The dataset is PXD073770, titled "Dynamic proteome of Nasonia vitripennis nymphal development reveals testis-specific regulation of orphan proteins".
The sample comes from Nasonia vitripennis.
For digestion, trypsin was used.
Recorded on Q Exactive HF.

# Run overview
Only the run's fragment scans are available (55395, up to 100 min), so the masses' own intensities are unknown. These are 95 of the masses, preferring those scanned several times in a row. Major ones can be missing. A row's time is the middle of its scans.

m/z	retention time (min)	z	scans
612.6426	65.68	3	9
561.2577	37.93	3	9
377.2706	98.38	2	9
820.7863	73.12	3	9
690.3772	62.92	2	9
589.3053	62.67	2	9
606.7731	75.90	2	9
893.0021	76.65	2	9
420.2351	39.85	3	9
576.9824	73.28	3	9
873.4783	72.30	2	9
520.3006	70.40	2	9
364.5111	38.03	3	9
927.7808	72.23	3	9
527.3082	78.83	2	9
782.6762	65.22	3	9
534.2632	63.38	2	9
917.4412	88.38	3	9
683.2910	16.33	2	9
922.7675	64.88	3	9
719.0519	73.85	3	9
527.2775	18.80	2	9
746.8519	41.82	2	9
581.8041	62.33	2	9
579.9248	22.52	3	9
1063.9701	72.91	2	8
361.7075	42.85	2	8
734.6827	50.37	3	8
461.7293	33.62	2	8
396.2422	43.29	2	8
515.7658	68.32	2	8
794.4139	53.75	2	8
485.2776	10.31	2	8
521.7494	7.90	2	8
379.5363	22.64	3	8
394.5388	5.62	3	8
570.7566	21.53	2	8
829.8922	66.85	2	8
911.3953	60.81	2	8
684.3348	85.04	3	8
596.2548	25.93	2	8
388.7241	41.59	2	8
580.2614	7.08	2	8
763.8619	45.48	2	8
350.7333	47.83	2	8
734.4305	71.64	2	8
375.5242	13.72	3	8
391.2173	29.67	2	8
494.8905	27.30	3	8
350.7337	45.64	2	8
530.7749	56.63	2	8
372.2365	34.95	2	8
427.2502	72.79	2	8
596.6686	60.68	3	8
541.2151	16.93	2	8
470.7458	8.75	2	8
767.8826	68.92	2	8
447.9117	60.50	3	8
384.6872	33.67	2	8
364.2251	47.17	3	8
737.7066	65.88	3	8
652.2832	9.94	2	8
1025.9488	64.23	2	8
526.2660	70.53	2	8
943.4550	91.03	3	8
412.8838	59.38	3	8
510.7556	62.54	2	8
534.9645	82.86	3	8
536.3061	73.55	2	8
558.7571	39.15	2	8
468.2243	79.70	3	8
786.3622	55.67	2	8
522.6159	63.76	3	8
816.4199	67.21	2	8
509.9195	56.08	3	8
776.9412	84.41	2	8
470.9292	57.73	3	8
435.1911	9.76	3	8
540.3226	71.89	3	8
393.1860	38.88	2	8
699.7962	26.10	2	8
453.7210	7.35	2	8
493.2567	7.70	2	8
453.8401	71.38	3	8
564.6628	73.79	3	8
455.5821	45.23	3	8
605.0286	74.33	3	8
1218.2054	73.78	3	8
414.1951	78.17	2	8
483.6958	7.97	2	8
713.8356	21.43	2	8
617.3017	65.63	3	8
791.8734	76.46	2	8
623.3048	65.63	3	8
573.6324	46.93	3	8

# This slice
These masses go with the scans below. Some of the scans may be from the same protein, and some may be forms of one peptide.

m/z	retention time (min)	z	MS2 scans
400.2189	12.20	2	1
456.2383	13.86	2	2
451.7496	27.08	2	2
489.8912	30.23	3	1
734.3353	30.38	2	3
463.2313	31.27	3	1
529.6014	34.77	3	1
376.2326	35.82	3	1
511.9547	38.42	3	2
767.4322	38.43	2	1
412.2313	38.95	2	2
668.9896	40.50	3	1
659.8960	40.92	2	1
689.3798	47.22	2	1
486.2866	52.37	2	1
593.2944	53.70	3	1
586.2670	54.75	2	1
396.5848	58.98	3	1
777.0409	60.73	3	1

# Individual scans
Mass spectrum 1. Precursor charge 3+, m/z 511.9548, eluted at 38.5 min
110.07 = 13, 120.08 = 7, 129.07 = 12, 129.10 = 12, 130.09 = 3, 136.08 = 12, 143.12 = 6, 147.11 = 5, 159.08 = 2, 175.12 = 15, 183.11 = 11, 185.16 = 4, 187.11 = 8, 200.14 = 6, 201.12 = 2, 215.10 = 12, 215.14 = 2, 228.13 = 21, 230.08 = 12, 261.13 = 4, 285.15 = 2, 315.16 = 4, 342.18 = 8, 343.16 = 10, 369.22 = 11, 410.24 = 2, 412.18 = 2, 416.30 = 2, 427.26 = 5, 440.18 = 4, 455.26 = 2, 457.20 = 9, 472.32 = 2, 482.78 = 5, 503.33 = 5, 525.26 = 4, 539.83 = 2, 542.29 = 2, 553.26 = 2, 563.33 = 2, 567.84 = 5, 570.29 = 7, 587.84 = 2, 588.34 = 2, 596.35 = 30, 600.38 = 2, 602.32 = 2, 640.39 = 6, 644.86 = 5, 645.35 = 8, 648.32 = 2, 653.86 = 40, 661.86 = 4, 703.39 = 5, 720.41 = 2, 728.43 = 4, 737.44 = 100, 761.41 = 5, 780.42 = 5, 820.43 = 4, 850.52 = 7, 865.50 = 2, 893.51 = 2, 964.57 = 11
Labelled peaks: y1 175.12, y3 416.30, y4 503.33, y5 640.39, y6 737.44, y6++ 369.22, y7 850.52, y8 964.57, y8++ 482.78, y10++ 567.84, y11++ 596.35, y12++ 653.86, y13++ 703.39, b2 129.07, b3 228.13, b4 343.16, b6 457.20, b7 570.29, y6-NH3 720.41, y11-NH3++ 587.84, y12-H2O++ 644.86, y12-NH3++ 645.35, a3 200.14, a4 315.16, a7 542.29, internal SL-H2O 183.11, internal VD-CO 187.11, internal SL 201.12, internal VD 215.10, internal DGG 230.08, internal GLN 285.15, internal GGLN 342.18, internal PHSLK 563.33, imm H 110.07
Best hit: GAVDGGLNIPHSLKR
Estimated probability: 99%

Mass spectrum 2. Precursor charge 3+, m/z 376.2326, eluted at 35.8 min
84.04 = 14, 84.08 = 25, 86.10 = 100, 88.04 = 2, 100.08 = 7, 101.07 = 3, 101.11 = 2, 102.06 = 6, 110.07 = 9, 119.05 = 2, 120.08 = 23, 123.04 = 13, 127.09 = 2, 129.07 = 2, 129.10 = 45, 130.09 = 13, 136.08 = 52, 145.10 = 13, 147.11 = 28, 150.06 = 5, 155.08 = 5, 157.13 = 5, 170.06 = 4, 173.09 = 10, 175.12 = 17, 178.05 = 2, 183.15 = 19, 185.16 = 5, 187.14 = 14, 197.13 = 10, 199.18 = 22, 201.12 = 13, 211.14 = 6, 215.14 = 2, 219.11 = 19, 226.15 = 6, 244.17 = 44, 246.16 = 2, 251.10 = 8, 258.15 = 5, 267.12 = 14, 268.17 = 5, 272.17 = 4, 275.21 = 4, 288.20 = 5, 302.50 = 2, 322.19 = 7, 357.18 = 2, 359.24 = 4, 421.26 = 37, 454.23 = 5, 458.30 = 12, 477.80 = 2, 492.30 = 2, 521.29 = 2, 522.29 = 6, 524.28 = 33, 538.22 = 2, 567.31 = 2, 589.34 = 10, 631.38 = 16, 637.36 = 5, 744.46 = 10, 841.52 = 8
Labelled peaks: y1 147.11, y2 275.21, y5 631.38, y6 744.46, y7 841.52, y7++ 421.26, y8++ 477.80, b2 173.09, y1-H2O 129.10, y1-NH3 130.09, b2-H2O 155.08, b3-H2O 268.17, a2 145.10, internal IDQ 357.18, internal PIDQ 454.23, internal PIDQI 567.31, imm Q-NH3 84.04, imm K-NH3 84.08, imm L/I 86.10, imm D 88.04, imm Q 101.07, imm K 101.11
Best hit: ATLPIDQIKK
Estimated probability: 99%

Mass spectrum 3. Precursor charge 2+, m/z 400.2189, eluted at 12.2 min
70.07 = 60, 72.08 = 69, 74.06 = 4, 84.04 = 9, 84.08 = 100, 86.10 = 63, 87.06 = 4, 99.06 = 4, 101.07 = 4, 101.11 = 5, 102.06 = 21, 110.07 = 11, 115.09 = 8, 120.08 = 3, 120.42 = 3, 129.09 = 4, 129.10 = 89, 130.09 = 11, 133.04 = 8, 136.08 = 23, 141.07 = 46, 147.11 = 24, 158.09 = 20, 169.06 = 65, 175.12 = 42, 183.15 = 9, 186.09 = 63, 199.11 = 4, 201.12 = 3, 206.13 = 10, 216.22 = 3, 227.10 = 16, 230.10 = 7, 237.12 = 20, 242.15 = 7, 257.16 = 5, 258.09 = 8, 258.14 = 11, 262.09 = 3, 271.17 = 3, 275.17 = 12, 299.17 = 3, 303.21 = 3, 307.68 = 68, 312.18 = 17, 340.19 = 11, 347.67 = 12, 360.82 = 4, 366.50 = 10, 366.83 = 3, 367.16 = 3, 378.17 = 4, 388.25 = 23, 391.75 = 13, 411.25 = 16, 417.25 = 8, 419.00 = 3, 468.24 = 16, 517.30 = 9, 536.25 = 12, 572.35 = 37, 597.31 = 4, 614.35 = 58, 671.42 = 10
Labelled peaks: y1 147.11, y2 275.17, y3 388.25, y4 517.30, y5 614.35, y5++ 307.68, b2 186.09, y1-H2O 129.10, y1-NH3 130.09, y2-H2O 257.16, y2-NH3 258.14, y5-NH3++ 299.17, b2-NH3 169.06, a2 158.09, internal PE-CO 199.11, internal PE 227.10, internal LQ 242.15, internal PEL 340.19, internal PELQ 468.24, imm P 70.07, imm E-H2O 84.04, imm K-NH3 84.08, imm L/I 86.10, imm N 87.06, imm Q 101.07, imm K 101.11, imm E 102.06
Best hit: ANPELQK
Estimated probability: 99%

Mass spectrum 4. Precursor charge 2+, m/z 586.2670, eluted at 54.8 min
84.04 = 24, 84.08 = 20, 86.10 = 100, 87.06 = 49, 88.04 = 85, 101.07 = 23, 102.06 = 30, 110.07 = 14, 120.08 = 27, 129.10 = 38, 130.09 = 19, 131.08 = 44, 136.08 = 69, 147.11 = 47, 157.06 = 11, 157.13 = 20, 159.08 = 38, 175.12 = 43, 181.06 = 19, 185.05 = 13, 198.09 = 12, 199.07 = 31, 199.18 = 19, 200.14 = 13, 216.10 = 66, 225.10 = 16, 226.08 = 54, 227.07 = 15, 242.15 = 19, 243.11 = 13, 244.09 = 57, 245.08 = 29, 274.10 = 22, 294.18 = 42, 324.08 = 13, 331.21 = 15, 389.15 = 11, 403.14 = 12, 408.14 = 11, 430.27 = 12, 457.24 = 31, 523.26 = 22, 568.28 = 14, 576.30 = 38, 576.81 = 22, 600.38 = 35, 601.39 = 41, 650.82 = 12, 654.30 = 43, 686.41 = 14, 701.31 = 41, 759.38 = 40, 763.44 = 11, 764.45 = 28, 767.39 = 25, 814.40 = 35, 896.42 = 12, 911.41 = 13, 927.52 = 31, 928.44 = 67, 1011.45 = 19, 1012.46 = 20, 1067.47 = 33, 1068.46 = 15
Labelled peaks: y1 147.11, y2 294.18, y3 457.24, y5 701.31, y6 814.40, y7 928.44, b2 244.09, y1-H2O 129.10, y1-NH3 130.09, y4-H2O 568.28, y7-NH3 911.41, b2-H2O 226.08, b2-NH3 227.07, a1 87.06, a2 216.10, internal DEY 408.14, imm E-H2O 84.04, imm K-NH3 84.08, imm L/I 86.10, imm D 88.04, imm E 102.06, imm F 120.08, imm Y 136.08
Best hit: NENLDEYFK
Estimated probability: 99%

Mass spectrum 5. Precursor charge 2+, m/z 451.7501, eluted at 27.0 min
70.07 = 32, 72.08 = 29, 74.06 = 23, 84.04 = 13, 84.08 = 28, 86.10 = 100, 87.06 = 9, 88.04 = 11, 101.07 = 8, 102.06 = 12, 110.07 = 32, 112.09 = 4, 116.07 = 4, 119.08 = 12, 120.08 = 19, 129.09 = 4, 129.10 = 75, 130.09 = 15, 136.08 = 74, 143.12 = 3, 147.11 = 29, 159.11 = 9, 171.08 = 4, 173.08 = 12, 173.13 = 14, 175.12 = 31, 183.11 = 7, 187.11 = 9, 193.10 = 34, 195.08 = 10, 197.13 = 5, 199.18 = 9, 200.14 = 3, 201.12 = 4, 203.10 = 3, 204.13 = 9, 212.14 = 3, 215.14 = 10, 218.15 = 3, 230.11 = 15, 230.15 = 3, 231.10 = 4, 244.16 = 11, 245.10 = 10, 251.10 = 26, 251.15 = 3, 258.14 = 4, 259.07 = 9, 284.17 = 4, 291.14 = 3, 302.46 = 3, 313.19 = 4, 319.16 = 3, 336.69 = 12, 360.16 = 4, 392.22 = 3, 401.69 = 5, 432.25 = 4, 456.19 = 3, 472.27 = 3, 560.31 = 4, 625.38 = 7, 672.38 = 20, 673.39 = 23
Labelled peaks: y1 147.11, y2 204.13, y3 319.16, y4 432.25, y5 560.31, y6 673.39, b2 230.11, y1-H2O 129.10, y1-NH3 130.09, y2-NH3 187.11, y7-H2O++ 392.22, a1 74.06, imm Q-NH3 84.04, imm K-NH3 84.08, imm L/I 86.10, imm D 88.04, imm Q 101.07
Best hit: TQLQLDGK
Estimated probability: 99%

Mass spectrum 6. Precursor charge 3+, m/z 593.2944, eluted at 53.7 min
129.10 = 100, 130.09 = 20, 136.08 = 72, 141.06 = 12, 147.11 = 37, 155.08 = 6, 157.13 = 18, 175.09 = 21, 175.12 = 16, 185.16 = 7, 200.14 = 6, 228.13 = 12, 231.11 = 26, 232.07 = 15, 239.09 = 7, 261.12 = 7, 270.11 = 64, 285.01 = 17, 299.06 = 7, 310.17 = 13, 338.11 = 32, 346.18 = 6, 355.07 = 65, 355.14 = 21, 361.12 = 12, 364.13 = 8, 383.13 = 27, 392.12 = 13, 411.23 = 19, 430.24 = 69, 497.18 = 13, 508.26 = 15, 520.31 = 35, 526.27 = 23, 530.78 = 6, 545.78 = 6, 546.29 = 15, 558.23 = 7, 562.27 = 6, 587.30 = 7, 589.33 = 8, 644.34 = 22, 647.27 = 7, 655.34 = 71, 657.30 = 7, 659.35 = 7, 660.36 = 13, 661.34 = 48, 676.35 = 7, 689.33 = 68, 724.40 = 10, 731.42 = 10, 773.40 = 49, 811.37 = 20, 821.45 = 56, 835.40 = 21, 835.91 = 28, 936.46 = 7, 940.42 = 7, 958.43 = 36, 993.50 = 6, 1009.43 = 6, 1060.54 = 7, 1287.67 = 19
Labelled peaks: -
Best hit: no confident match

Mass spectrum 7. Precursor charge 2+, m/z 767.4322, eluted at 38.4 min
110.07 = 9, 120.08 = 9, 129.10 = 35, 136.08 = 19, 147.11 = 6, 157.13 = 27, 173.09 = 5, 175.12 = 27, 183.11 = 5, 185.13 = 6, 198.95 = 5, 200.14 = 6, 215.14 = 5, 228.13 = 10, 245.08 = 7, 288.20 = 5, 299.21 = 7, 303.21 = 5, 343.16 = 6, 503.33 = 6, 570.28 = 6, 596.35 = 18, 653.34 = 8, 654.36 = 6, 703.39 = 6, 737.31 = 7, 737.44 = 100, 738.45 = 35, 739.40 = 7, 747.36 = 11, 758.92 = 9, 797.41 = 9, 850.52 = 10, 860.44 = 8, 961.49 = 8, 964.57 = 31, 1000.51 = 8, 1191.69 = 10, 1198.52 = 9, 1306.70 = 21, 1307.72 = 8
Same neutral mass as scan 1, in a different charge state and at about the same time. Shared peaks include scan 1's b7, y1, y4, y6, y7, y8, y11++ and y13++.
Labelled peaks: y1 175.12, y2 303.21, y4 503.33, y6 737.44, y7 850.52, y8 964.57, y11 1191.69, y11++ 596.35, y13++ 703.39, b3 228.13, b4 343.16, b7 570.28, b9 797.41, a3 200.14, precursor-NH3++ 758.92, imm H 110.07
Best hit: GAVDGGLNIPHSLKR
Estimated probability: 99%

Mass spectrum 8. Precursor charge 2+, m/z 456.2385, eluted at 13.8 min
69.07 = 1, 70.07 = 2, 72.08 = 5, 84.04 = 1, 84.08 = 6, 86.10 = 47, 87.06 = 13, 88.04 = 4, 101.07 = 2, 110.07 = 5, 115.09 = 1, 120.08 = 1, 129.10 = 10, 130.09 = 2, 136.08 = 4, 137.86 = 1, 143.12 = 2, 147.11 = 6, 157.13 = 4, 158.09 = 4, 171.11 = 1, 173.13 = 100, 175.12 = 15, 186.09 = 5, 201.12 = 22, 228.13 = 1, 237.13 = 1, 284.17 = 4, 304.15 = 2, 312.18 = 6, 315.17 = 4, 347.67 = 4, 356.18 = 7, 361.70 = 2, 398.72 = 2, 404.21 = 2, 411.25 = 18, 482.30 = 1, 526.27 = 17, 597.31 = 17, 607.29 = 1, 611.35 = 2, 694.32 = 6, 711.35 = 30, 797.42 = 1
Labelled peaks: y1 175.12, y2 312.18, y3 411.25, y4 526.27, y5 597.31, y6 711.35, y6++ 356.18, b2 201.12, b3 315.17, y1-NH3 158.09, y6-NH3 694.32, y6-NH3++ 347.67, y7-NH3++ 404.21, a2 173.13, internal NA 186.09, internal LN 228.13, internal VH 237.13, imm V 72.08, imm L/I 86.10, imm N 87.06, imm D 88.04, imm H 110.07
Best hit: SLNADVHR
Estimated probability: 99%

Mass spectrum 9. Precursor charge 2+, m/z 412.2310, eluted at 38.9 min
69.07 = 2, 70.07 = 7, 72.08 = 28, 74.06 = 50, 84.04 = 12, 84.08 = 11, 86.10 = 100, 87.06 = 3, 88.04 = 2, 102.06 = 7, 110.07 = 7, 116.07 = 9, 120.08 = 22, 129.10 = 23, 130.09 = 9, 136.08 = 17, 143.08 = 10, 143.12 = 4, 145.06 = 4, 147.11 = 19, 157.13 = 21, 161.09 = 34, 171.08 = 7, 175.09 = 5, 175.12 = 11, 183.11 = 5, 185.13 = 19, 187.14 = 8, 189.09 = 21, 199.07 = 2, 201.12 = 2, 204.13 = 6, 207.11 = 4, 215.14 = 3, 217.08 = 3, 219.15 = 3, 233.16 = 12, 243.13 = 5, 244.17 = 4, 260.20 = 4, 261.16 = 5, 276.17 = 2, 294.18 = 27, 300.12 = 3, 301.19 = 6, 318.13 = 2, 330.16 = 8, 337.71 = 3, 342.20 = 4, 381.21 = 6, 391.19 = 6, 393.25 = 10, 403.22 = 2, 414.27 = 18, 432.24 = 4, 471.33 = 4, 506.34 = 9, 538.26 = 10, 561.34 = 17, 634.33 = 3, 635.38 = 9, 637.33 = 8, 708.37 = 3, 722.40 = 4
Labelled peaks: y1 147.11, y2 294.18, y3 393.25, y4 506.34, y5 635.38, y6 722.40, b2 189.09, b3 318.13, y1-H2O 129.10, y1-NH3 130.09, y2-H2O 276.17, b2-H2O 171.08, b3-H2O 300.12, a1 74.06, a2 161.09, precursor-H2O++ 403.22, internal SE-H2O 199.07, internal EL-CO 215.14, internal SE 217.08, internal EL 243.13, internal SEL 330.16, internal ELV 342.20, imm V 72.08, imm E-H2O 84.04, imm K-NH3 84.08, imm L/I 86.10, imm E 102.06, imm F 120.08
Best hit: TSELVFK
Estimated probability: 99%
Probable co-eluting peptide: IAVFSER/2 at m/z 411.23, with y1 175.12, b2 185.13, y3 391.19, y4 538.26, y5 637.33, y6 708.37

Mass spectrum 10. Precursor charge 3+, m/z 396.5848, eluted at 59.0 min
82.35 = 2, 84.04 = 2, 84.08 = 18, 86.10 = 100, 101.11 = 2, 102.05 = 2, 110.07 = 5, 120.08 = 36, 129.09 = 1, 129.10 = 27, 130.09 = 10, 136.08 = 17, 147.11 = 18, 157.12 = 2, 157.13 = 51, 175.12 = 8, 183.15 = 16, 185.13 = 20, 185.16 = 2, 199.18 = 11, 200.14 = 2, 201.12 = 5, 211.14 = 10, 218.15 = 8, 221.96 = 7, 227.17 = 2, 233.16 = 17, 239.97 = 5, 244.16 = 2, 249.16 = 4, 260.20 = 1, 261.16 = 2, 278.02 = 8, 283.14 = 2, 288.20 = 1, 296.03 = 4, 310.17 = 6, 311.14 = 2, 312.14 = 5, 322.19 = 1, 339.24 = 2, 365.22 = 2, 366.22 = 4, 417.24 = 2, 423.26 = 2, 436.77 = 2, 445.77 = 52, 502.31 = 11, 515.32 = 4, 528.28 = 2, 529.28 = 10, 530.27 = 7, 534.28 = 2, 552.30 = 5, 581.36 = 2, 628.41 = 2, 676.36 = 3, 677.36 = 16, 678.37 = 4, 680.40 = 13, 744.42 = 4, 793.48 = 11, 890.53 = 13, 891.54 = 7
Labelled peaks: y1 147.11, y2 310.17, y3 423.26, y4 552.30, y5 680.40, y6 793.48, y7 890.53, y7++ 445.77, y8++ 502.31, b2 185.13, y1-H2O 129.10, y1-NH3 130.09, y4-H2O 534.28, y7-H2O++ 436.77, a2 157.13, internal LP-CO 183.15, internal LL-CO 199.18, internal LP 211.14, internal LL 227.17, internal PLK 339.24, internal PLKEL 581.36, internal PLKELY 744.42, imm E-H2O 84.04, imm K-NH3 84.08, imm L/I 86.10, imm K 101.11, imm E 102.05, imm Y 136.08
Best hit: ALLPLKELYK
Estimated probability: 99%

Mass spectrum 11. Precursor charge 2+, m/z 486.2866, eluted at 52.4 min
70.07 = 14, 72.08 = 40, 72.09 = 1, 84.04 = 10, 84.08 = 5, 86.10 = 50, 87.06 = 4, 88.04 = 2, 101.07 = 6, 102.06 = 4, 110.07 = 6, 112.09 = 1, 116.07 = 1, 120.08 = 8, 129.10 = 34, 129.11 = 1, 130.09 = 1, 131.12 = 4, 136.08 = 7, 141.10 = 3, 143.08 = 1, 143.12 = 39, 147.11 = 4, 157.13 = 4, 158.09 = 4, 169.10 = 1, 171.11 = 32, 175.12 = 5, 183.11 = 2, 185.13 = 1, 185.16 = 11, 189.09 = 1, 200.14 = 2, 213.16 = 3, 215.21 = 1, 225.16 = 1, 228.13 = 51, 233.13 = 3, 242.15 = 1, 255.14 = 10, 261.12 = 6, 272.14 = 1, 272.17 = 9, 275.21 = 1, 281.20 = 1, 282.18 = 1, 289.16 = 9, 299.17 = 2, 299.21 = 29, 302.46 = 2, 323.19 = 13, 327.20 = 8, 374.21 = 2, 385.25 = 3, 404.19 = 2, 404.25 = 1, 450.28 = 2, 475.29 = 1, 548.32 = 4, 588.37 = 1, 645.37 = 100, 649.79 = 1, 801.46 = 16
Labelled peaks: y1 175.12, y2 272.17, y3 385.25, y4 548.32, y5 645.37, y5++ 323.19, y7 801.46, b2 171.11, b3 228.13, b4 327.20, y1-NH3 158.09, y2-NH3 255.14, a2 143.12, a3 200.14, a4 299.21, internal PY-CO 233.13, internal PY 261.12, internal PYI 374.21, imm P 70.07, imm V 72.08, imm L/I 86.10, imm R-NH3 112.09, imm R 129.11, imm Y 136.08
Best hit: AVGVPYIPR
Estimated probability: 99%

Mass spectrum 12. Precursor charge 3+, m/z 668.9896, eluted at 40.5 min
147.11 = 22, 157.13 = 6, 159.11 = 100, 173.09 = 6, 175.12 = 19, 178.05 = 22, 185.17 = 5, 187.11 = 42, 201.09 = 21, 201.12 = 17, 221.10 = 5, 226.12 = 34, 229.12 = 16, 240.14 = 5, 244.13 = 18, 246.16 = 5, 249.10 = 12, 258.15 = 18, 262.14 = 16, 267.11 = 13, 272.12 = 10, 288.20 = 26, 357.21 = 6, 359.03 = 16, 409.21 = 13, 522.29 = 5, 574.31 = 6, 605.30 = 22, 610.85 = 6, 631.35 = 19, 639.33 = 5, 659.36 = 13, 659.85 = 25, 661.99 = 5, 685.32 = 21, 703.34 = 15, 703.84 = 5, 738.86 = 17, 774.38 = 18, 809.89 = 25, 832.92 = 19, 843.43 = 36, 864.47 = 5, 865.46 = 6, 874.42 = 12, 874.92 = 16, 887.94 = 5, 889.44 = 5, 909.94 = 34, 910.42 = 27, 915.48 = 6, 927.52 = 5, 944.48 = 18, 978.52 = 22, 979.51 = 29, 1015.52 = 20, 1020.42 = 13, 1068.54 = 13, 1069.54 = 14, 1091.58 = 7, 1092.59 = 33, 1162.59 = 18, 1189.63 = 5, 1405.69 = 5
Labelled peaks: y1 175.12, y2 246.16, y5 631.35, y7 843.43, y8 944.48, y9 1015.52, y10 1162.59, y12 1405.69, y12++ 703.34, y13++ 738.86, y14++ 774.38, y15++ 809.89, y16++ 874.42, y17++ 909.94, b2 187.11, b3 258.15, b3-H2O 240.14, a2 159.11, internal AT 173.09, internal AE 201.09, internal DK 244.13, internal AEA 272.12, y16++ isotope 874.92
Best hit: SVAEAAANEFATPDKQEAR
Estimated probability: 99%

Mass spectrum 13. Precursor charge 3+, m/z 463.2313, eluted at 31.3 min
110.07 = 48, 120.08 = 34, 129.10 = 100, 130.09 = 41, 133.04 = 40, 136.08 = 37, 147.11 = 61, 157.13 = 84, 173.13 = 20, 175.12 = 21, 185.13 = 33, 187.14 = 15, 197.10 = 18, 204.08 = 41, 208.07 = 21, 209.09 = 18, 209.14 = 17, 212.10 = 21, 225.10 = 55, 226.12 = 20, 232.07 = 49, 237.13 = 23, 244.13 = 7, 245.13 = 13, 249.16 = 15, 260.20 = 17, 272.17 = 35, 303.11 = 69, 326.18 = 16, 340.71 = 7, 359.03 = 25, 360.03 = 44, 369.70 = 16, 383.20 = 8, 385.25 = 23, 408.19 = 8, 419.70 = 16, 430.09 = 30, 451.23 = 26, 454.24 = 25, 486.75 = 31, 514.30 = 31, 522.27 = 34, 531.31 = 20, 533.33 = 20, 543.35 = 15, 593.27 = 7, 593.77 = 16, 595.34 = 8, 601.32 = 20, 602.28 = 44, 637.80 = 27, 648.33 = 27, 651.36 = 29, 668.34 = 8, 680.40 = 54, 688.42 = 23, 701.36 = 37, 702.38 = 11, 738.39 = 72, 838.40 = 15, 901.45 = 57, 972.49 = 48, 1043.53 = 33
Labelled peaks: y1 175.12, y2 272.17, y3 385.25, y4 514.30, y5 651.36, y5++ 326.18, y6 738.39, y6++ 369.70, y7 901.45, y7++ 451.23, y8 972.49, y8++ 486.75, y9 1043.53, y9++ 522.27, y10++ 602.28, y11++ 637.80, b2 185.13, y10-H2O++ 593.27, y10-NH3++ 593.77, a2 157.13, internal SH-CO 197.10, internal AC[Carbamidomethyl]-CO 204.08, internal SH 225.10, internal AC[Carbamidomethyl] 232.07, internal AC[Carbamidomethyl]A 303.11, imm H 110.07, imm C(cam) 133.04, imm Y 136.08
Best hit: IAC[Carbamidomethyl]AAYSHELPR
Estimated probability: 99%

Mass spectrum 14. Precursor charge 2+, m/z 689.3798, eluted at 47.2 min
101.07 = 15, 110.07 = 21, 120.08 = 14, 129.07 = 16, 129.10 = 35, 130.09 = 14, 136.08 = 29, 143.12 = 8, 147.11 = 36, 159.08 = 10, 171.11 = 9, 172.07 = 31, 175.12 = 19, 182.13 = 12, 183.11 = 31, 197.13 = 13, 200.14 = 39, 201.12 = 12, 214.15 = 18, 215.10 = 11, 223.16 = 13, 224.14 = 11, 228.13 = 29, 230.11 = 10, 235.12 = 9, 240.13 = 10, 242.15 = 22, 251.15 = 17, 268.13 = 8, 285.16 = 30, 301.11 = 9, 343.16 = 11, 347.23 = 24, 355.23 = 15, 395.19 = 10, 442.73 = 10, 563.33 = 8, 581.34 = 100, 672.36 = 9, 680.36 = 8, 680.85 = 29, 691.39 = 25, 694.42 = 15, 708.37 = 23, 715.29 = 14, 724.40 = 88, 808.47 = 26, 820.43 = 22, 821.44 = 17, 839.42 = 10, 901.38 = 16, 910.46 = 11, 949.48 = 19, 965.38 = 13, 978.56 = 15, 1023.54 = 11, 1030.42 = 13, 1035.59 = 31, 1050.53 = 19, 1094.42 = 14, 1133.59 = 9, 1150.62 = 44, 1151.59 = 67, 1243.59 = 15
Compared with scan 1, the neutral mass is about 156.10 Da lighter. The peaks in common include scan 1's b2, b3 and b4. Shifted by that mass: that scan's y4 to 347.23 (y3 here), y6 to 581.34 (y5 here), y7 to 694.42 (y6 here), y8 to 808.47 (y7 here).
Labelled peaks: y1 147.11, y3 347.23, y5 581.34, y6 694.42, y7 808.47, y9 978.56, y10 1035.59, y11 1150.62, b2 129.07, b3 228.13, b4 343.16, y1-H2O 129.10, y1-NH3 130.09, y5-H2O 563.33, y11-NH3 1133.59, a2 101.07, a3 200.14, internal GLN 285.16, imm H 110.07
Best hit: GAVDGGLNIPHSLK
Estimated probability: 99%

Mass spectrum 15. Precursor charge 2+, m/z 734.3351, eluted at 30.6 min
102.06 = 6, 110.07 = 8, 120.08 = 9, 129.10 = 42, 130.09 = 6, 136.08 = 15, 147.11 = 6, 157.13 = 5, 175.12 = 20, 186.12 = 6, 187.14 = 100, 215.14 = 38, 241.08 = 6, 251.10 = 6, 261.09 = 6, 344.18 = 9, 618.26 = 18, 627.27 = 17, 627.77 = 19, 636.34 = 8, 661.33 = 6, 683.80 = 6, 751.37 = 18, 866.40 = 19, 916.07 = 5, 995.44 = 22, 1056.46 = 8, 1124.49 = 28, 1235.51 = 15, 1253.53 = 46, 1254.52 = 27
Labelled peaks: y1 175.12, y5 636.34, y6 751.37, y7 866.40, y8 995.44, y9 1124.49, y10 1253.53, y10++ 627.27, y11++ 683.80, b2 215.14, b3 344.18, y10-H2O 1235.51, y10-H2O++ 618.26, a2 187.14, imm E 102.06, imm F 120.08, y10++ isotope 627.77
Best hit: TLEEEDDDAFKR
Estimated probability: 99%

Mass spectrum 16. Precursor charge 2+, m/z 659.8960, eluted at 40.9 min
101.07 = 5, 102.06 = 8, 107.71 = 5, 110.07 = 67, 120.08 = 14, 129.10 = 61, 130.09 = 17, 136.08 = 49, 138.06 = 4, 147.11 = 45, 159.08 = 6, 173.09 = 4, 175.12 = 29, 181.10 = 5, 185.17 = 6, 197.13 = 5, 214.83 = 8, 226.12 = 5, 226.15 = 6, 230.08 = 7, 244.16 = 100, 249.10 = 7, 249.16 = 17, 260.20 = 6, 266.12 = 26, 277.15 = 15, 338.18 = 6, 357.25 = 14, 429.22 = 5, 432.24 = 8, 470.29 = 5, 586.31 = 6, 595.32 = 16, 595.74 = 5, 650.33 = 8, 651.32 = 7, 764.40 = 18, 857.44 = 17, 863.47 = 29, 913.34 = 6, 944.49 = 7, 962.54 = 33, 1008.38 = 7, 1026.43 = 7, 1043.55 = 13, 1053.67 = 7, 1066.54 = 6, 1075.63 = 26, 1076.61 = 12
Labelled peaks: y1 147.11, y2 244.16, y3 357.25, y10 1053.67, b2 266.12, b6 651.32, b7 764.40, b8 863.47, b8++ 432.24, b9 962.54, b10 1075.63, y1-H2O 129.10, y1-NH3 130.09, y2-H2O 226.15, b2-NH3 249.10, internal TG 159.08, imm Q 101.07, imm H 110.07
Best hit: HQVQTGLVVIPK
Estimated probability: 99%

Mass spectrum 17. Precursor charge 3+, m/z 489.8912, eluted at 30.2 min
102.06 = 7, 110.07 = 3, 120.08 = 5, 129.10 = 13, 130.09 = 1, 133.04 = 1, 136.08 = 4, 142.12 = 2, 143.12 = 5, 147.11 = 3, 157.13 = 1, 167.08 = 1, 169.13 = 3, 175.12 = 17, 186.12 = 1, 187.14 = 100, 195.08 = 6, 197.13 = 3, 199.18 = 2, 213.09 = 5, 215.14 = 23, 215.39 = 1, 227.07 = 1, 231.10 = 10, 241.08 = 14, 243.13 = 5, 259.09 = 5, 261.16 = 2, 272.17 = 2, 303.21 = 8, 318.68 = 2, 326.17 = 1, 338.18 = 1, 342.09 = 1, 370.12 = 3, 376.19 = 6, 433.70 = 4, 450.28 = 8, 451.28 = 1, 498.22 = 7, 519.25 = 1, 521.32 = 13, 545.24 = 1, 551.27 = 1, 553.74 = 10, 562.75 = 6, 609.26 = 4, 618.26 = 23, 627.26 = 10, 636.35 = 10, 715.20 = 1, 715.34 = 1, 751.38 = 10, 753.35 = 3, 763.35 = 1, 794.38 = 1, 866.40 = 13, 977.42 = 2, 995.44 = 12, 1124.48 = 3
The same neutral mass as scan 15, at another charge and at about the same time. Shared peaks include scan 15's b2, y1, y5, y6, y7, y8, y9 and y10++.
Labelled peaks: y1 175.12, y2 303.21, y3 450.28, y4 521.32, y4++ 261.16, y5 636.35, y5++ 318.68, y6 751.38, y6++ 376.19, y7 866.40, y7++ 433.70, y8 995.44, y8++ 498.22, y9 1124.48, y9++ 562.75, y10++ 627.26, b2 215.14, y9-H2O++ 553.74, y10-H2O++ 618.26, b2-H2O 197.13, b3-H2O 326.17, a2 187.14, internal EE-CO 231.10, internal EE-H2O 241.08, internal LE 243.13, internal EE 259.09, imm E 102.06, imm F 120.08
Best hit: TLEEEDDDAFKR
Estimated probability: 99%

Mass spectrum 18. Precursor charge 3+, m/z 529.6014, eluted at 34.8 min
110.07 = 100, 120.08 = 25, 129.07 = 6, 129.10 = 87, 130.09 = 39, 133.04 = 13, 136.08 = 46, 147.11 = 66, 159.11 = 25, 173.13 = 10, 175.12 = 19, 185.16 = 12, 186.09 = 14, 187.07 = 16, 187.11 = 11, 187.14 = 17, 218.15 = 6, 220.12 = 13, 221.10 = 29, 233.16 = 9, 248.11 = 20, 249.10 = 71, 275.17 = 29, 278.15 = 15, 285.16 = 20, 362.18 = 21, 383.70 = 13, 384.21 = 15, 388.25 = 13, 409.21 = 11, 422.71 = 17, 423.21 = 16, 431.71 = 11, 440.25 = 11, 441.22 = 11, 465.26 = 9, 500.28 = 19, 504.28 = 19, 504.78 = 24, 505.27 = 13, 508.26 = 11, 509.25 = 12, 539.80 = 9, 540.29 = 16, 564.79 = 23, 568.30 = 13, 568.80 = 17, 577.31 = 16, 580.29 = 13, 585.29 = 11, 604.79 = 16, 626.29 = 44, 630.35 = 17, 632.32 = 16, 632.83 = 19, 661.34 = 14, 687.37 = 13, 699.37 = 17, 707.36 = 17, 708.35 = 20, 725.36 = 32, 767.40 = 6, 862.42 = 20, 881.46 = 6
Labelled peaks: y1 147.11, y2 278.15, y3 441.22, y5 626.29, y10++ 604.79, y11++ 661.34, b6 725.36, b7 862.42, b7++ 431.71, y1-H2O 129.10, y1-NH3 130.09, b2-H2O 248.11, b2-NH3 249.10, b3-NH3 362.18, b4-H2O 508.26, b4-NH3 509.25, b5-NH3 580.29, b6-H2O 707.36, b6-NH3 708.35, b7-H2O++ 422.71, b7-NH3++ 423.21, b10-H2O++ 564.79, internal AN 186.09, internal VAN 285.16, imm H 110.07, imm F 120.08, imm Y 136.08
Best hit: QHIFAQHVANYMK
Estimated probability: 99%

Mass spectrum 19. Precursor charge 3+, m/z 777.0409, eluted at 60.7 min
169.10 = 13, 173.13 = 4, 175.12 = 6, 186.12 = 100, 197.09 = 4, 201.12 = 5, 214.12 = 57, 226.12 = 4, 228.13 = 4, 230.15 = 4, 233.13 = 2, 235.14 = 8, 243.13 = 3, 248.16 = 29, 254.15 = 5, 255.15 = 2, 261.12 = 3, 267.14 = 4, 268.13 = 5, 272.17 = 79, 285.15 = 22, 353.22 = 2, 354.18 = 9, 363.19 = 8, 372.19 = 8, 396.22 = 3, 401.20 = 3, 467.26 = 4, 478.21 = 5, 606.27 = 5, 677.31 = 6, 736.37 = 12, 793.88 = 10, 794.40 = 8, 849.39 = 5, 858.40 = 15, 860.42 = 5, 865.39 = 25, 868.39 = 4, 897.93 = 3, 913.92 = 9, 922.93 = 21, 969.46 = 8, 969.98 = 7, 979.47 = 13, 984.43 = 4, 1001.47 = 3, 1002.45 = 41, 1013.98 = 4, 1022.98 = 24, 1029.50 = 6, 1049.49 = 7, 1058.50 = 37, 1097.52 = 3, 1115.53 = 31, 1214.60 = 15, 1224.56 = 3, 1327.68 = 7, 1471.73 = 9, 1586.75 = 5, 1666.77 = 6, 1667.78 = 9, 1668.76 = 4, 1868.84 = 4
Labelled peaks: y2 248.16, y3 363.19, y4 478.21, y5 606.27, y6 677.31, y8 865.39, y14 1471.73, y14++ 736.37, y15 1586.75, y15++ 793.88, y16++ 858.40, y17++ 922.93, y18++ 979.47, y19++ 1022.98, y20++ 1058.50, b2 214.12, b3 285.15, b4 372.19, b13 1327.68, y2-H2O 230.15, y16-H2O++ 849.39, y17-H2O++ 913.92, y19-H2O++ 1013.98, y20-H2O++ 1049.49, b2-NH3 197.09, b3-H2O 267.14, b3-NH3 268.13, b4-H2O 354.18, b5-H2O 467.26, a2 186.12, internal SL-CO 173.13, internal SL 201.12, internal LE 243.13, internal ASLE 401.20
Best hit: NVASLEEDGSLVIHSTAQDDTK
Estimated probability: 99%

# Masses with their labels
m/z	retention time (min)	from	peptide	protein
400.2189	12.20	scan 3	ANPELQK	Large ribosomal subunit protein uL18 (A0A7M7GB40)
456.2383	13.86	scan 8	SLNADVHR	Large ribosomal subunit protein uL18 (A0A7M7GB40)
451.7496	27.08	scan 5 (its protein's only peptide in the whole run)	TQLQLDGK	Citrate transport protein (A0A7M6W8C2) (rests on one peptide)
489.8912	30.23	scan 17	TLEEEDDDAFKR	Large ribosomal subunit protein uL18 (A0A7M7GB40)
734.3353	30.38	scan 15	TLEEEDDDAFKR	Large ribosomal subunit protein uL18 (A0A7M7GB40)
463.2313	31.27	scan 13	IAC[Carbamidomethyl]AAYSHELPR	Large ribosomal subunit protein uL18 (A0A7M7GB40)
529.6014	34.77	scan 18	QHIFAQHVANYMK	Large ribosomal subunit protein uL18 (A0A7M7GB40)
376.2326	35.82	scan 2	ATLPIDQIKK	Protein G12 (A0A7M7LR36)
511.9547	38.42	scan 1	GAVDGGLNIPHSLKR	Large ribosomal subunit protein uL18 (A0A7M7GB40)
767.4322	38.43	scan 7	GAVDGGLNIPHSLKR	Large ribosomal subunit protein uL18 (A0A7M7GB40)
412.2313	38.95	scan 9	TSELVFK	Lipocalin/cytosolic fatty-acid binding domain-containing protein (A0A7M7QQ99)
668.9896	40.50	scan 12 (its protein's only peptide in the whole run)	SVAEAAANEFATPDKQEAR	Gem-associated protein 7 (A0A7M6UR24) (rests on one peptide)
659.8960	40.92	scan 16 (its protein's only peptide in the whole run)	HQVQTGLVVIPK	NADP-dependent oxidoreductase domain-containing protein (A0A7M7H6U7) (rests on one peptide)
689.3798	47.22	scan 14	GAVDGGLNIPHSLK	Large ribosomal subunit protein uL18 (A0A7M7GB40)
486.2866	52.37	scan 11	AVGVPYIPR	Lipocalin/cytosolic fatty-acid binding domain-containing protein (A0A7M7QQ99)
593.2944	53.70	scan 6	unknown	-
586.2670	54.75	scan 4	NENLDEYFK	Lipocalin/cytosolic fatty-acid binding domain-containing protein (A0A7M7QQ99)
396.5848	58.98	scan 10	ALLPLKELYK	Protein G12 (A0A7M7LR36)
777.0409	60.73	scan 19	NVASLEEDGSLVIHSTAQDDTK	Lipocalin/cytosolic fatty-acid binding domain-containing protein (A0A7M7QQ99)

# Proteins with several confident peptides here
- Scans 1, 3, 7, 8, 13, 14, 15, 17 and 18: 7 peptides of Large ribosomal subunit protein uL18 (A0A7M7GB40). These scans cover residues 74-85, 165-179, 189-221 and 249-255 of its 297 residues.
- Scans 2 and 10: 2 peptides of Protein G12 (100115024, A0A7M7LR36). These scans cover residues 536-545 and 1319-1328 of its 1399 residues.
- Scans 4, 9, 11 and 19: 4 peptides of Lipocalin/cytosolic fatty-acid binding domain-containing protein (103316662, A0A7M7QQ99). These scans cover residues 13-30, 61-67 and 84-105 of its 138 residues.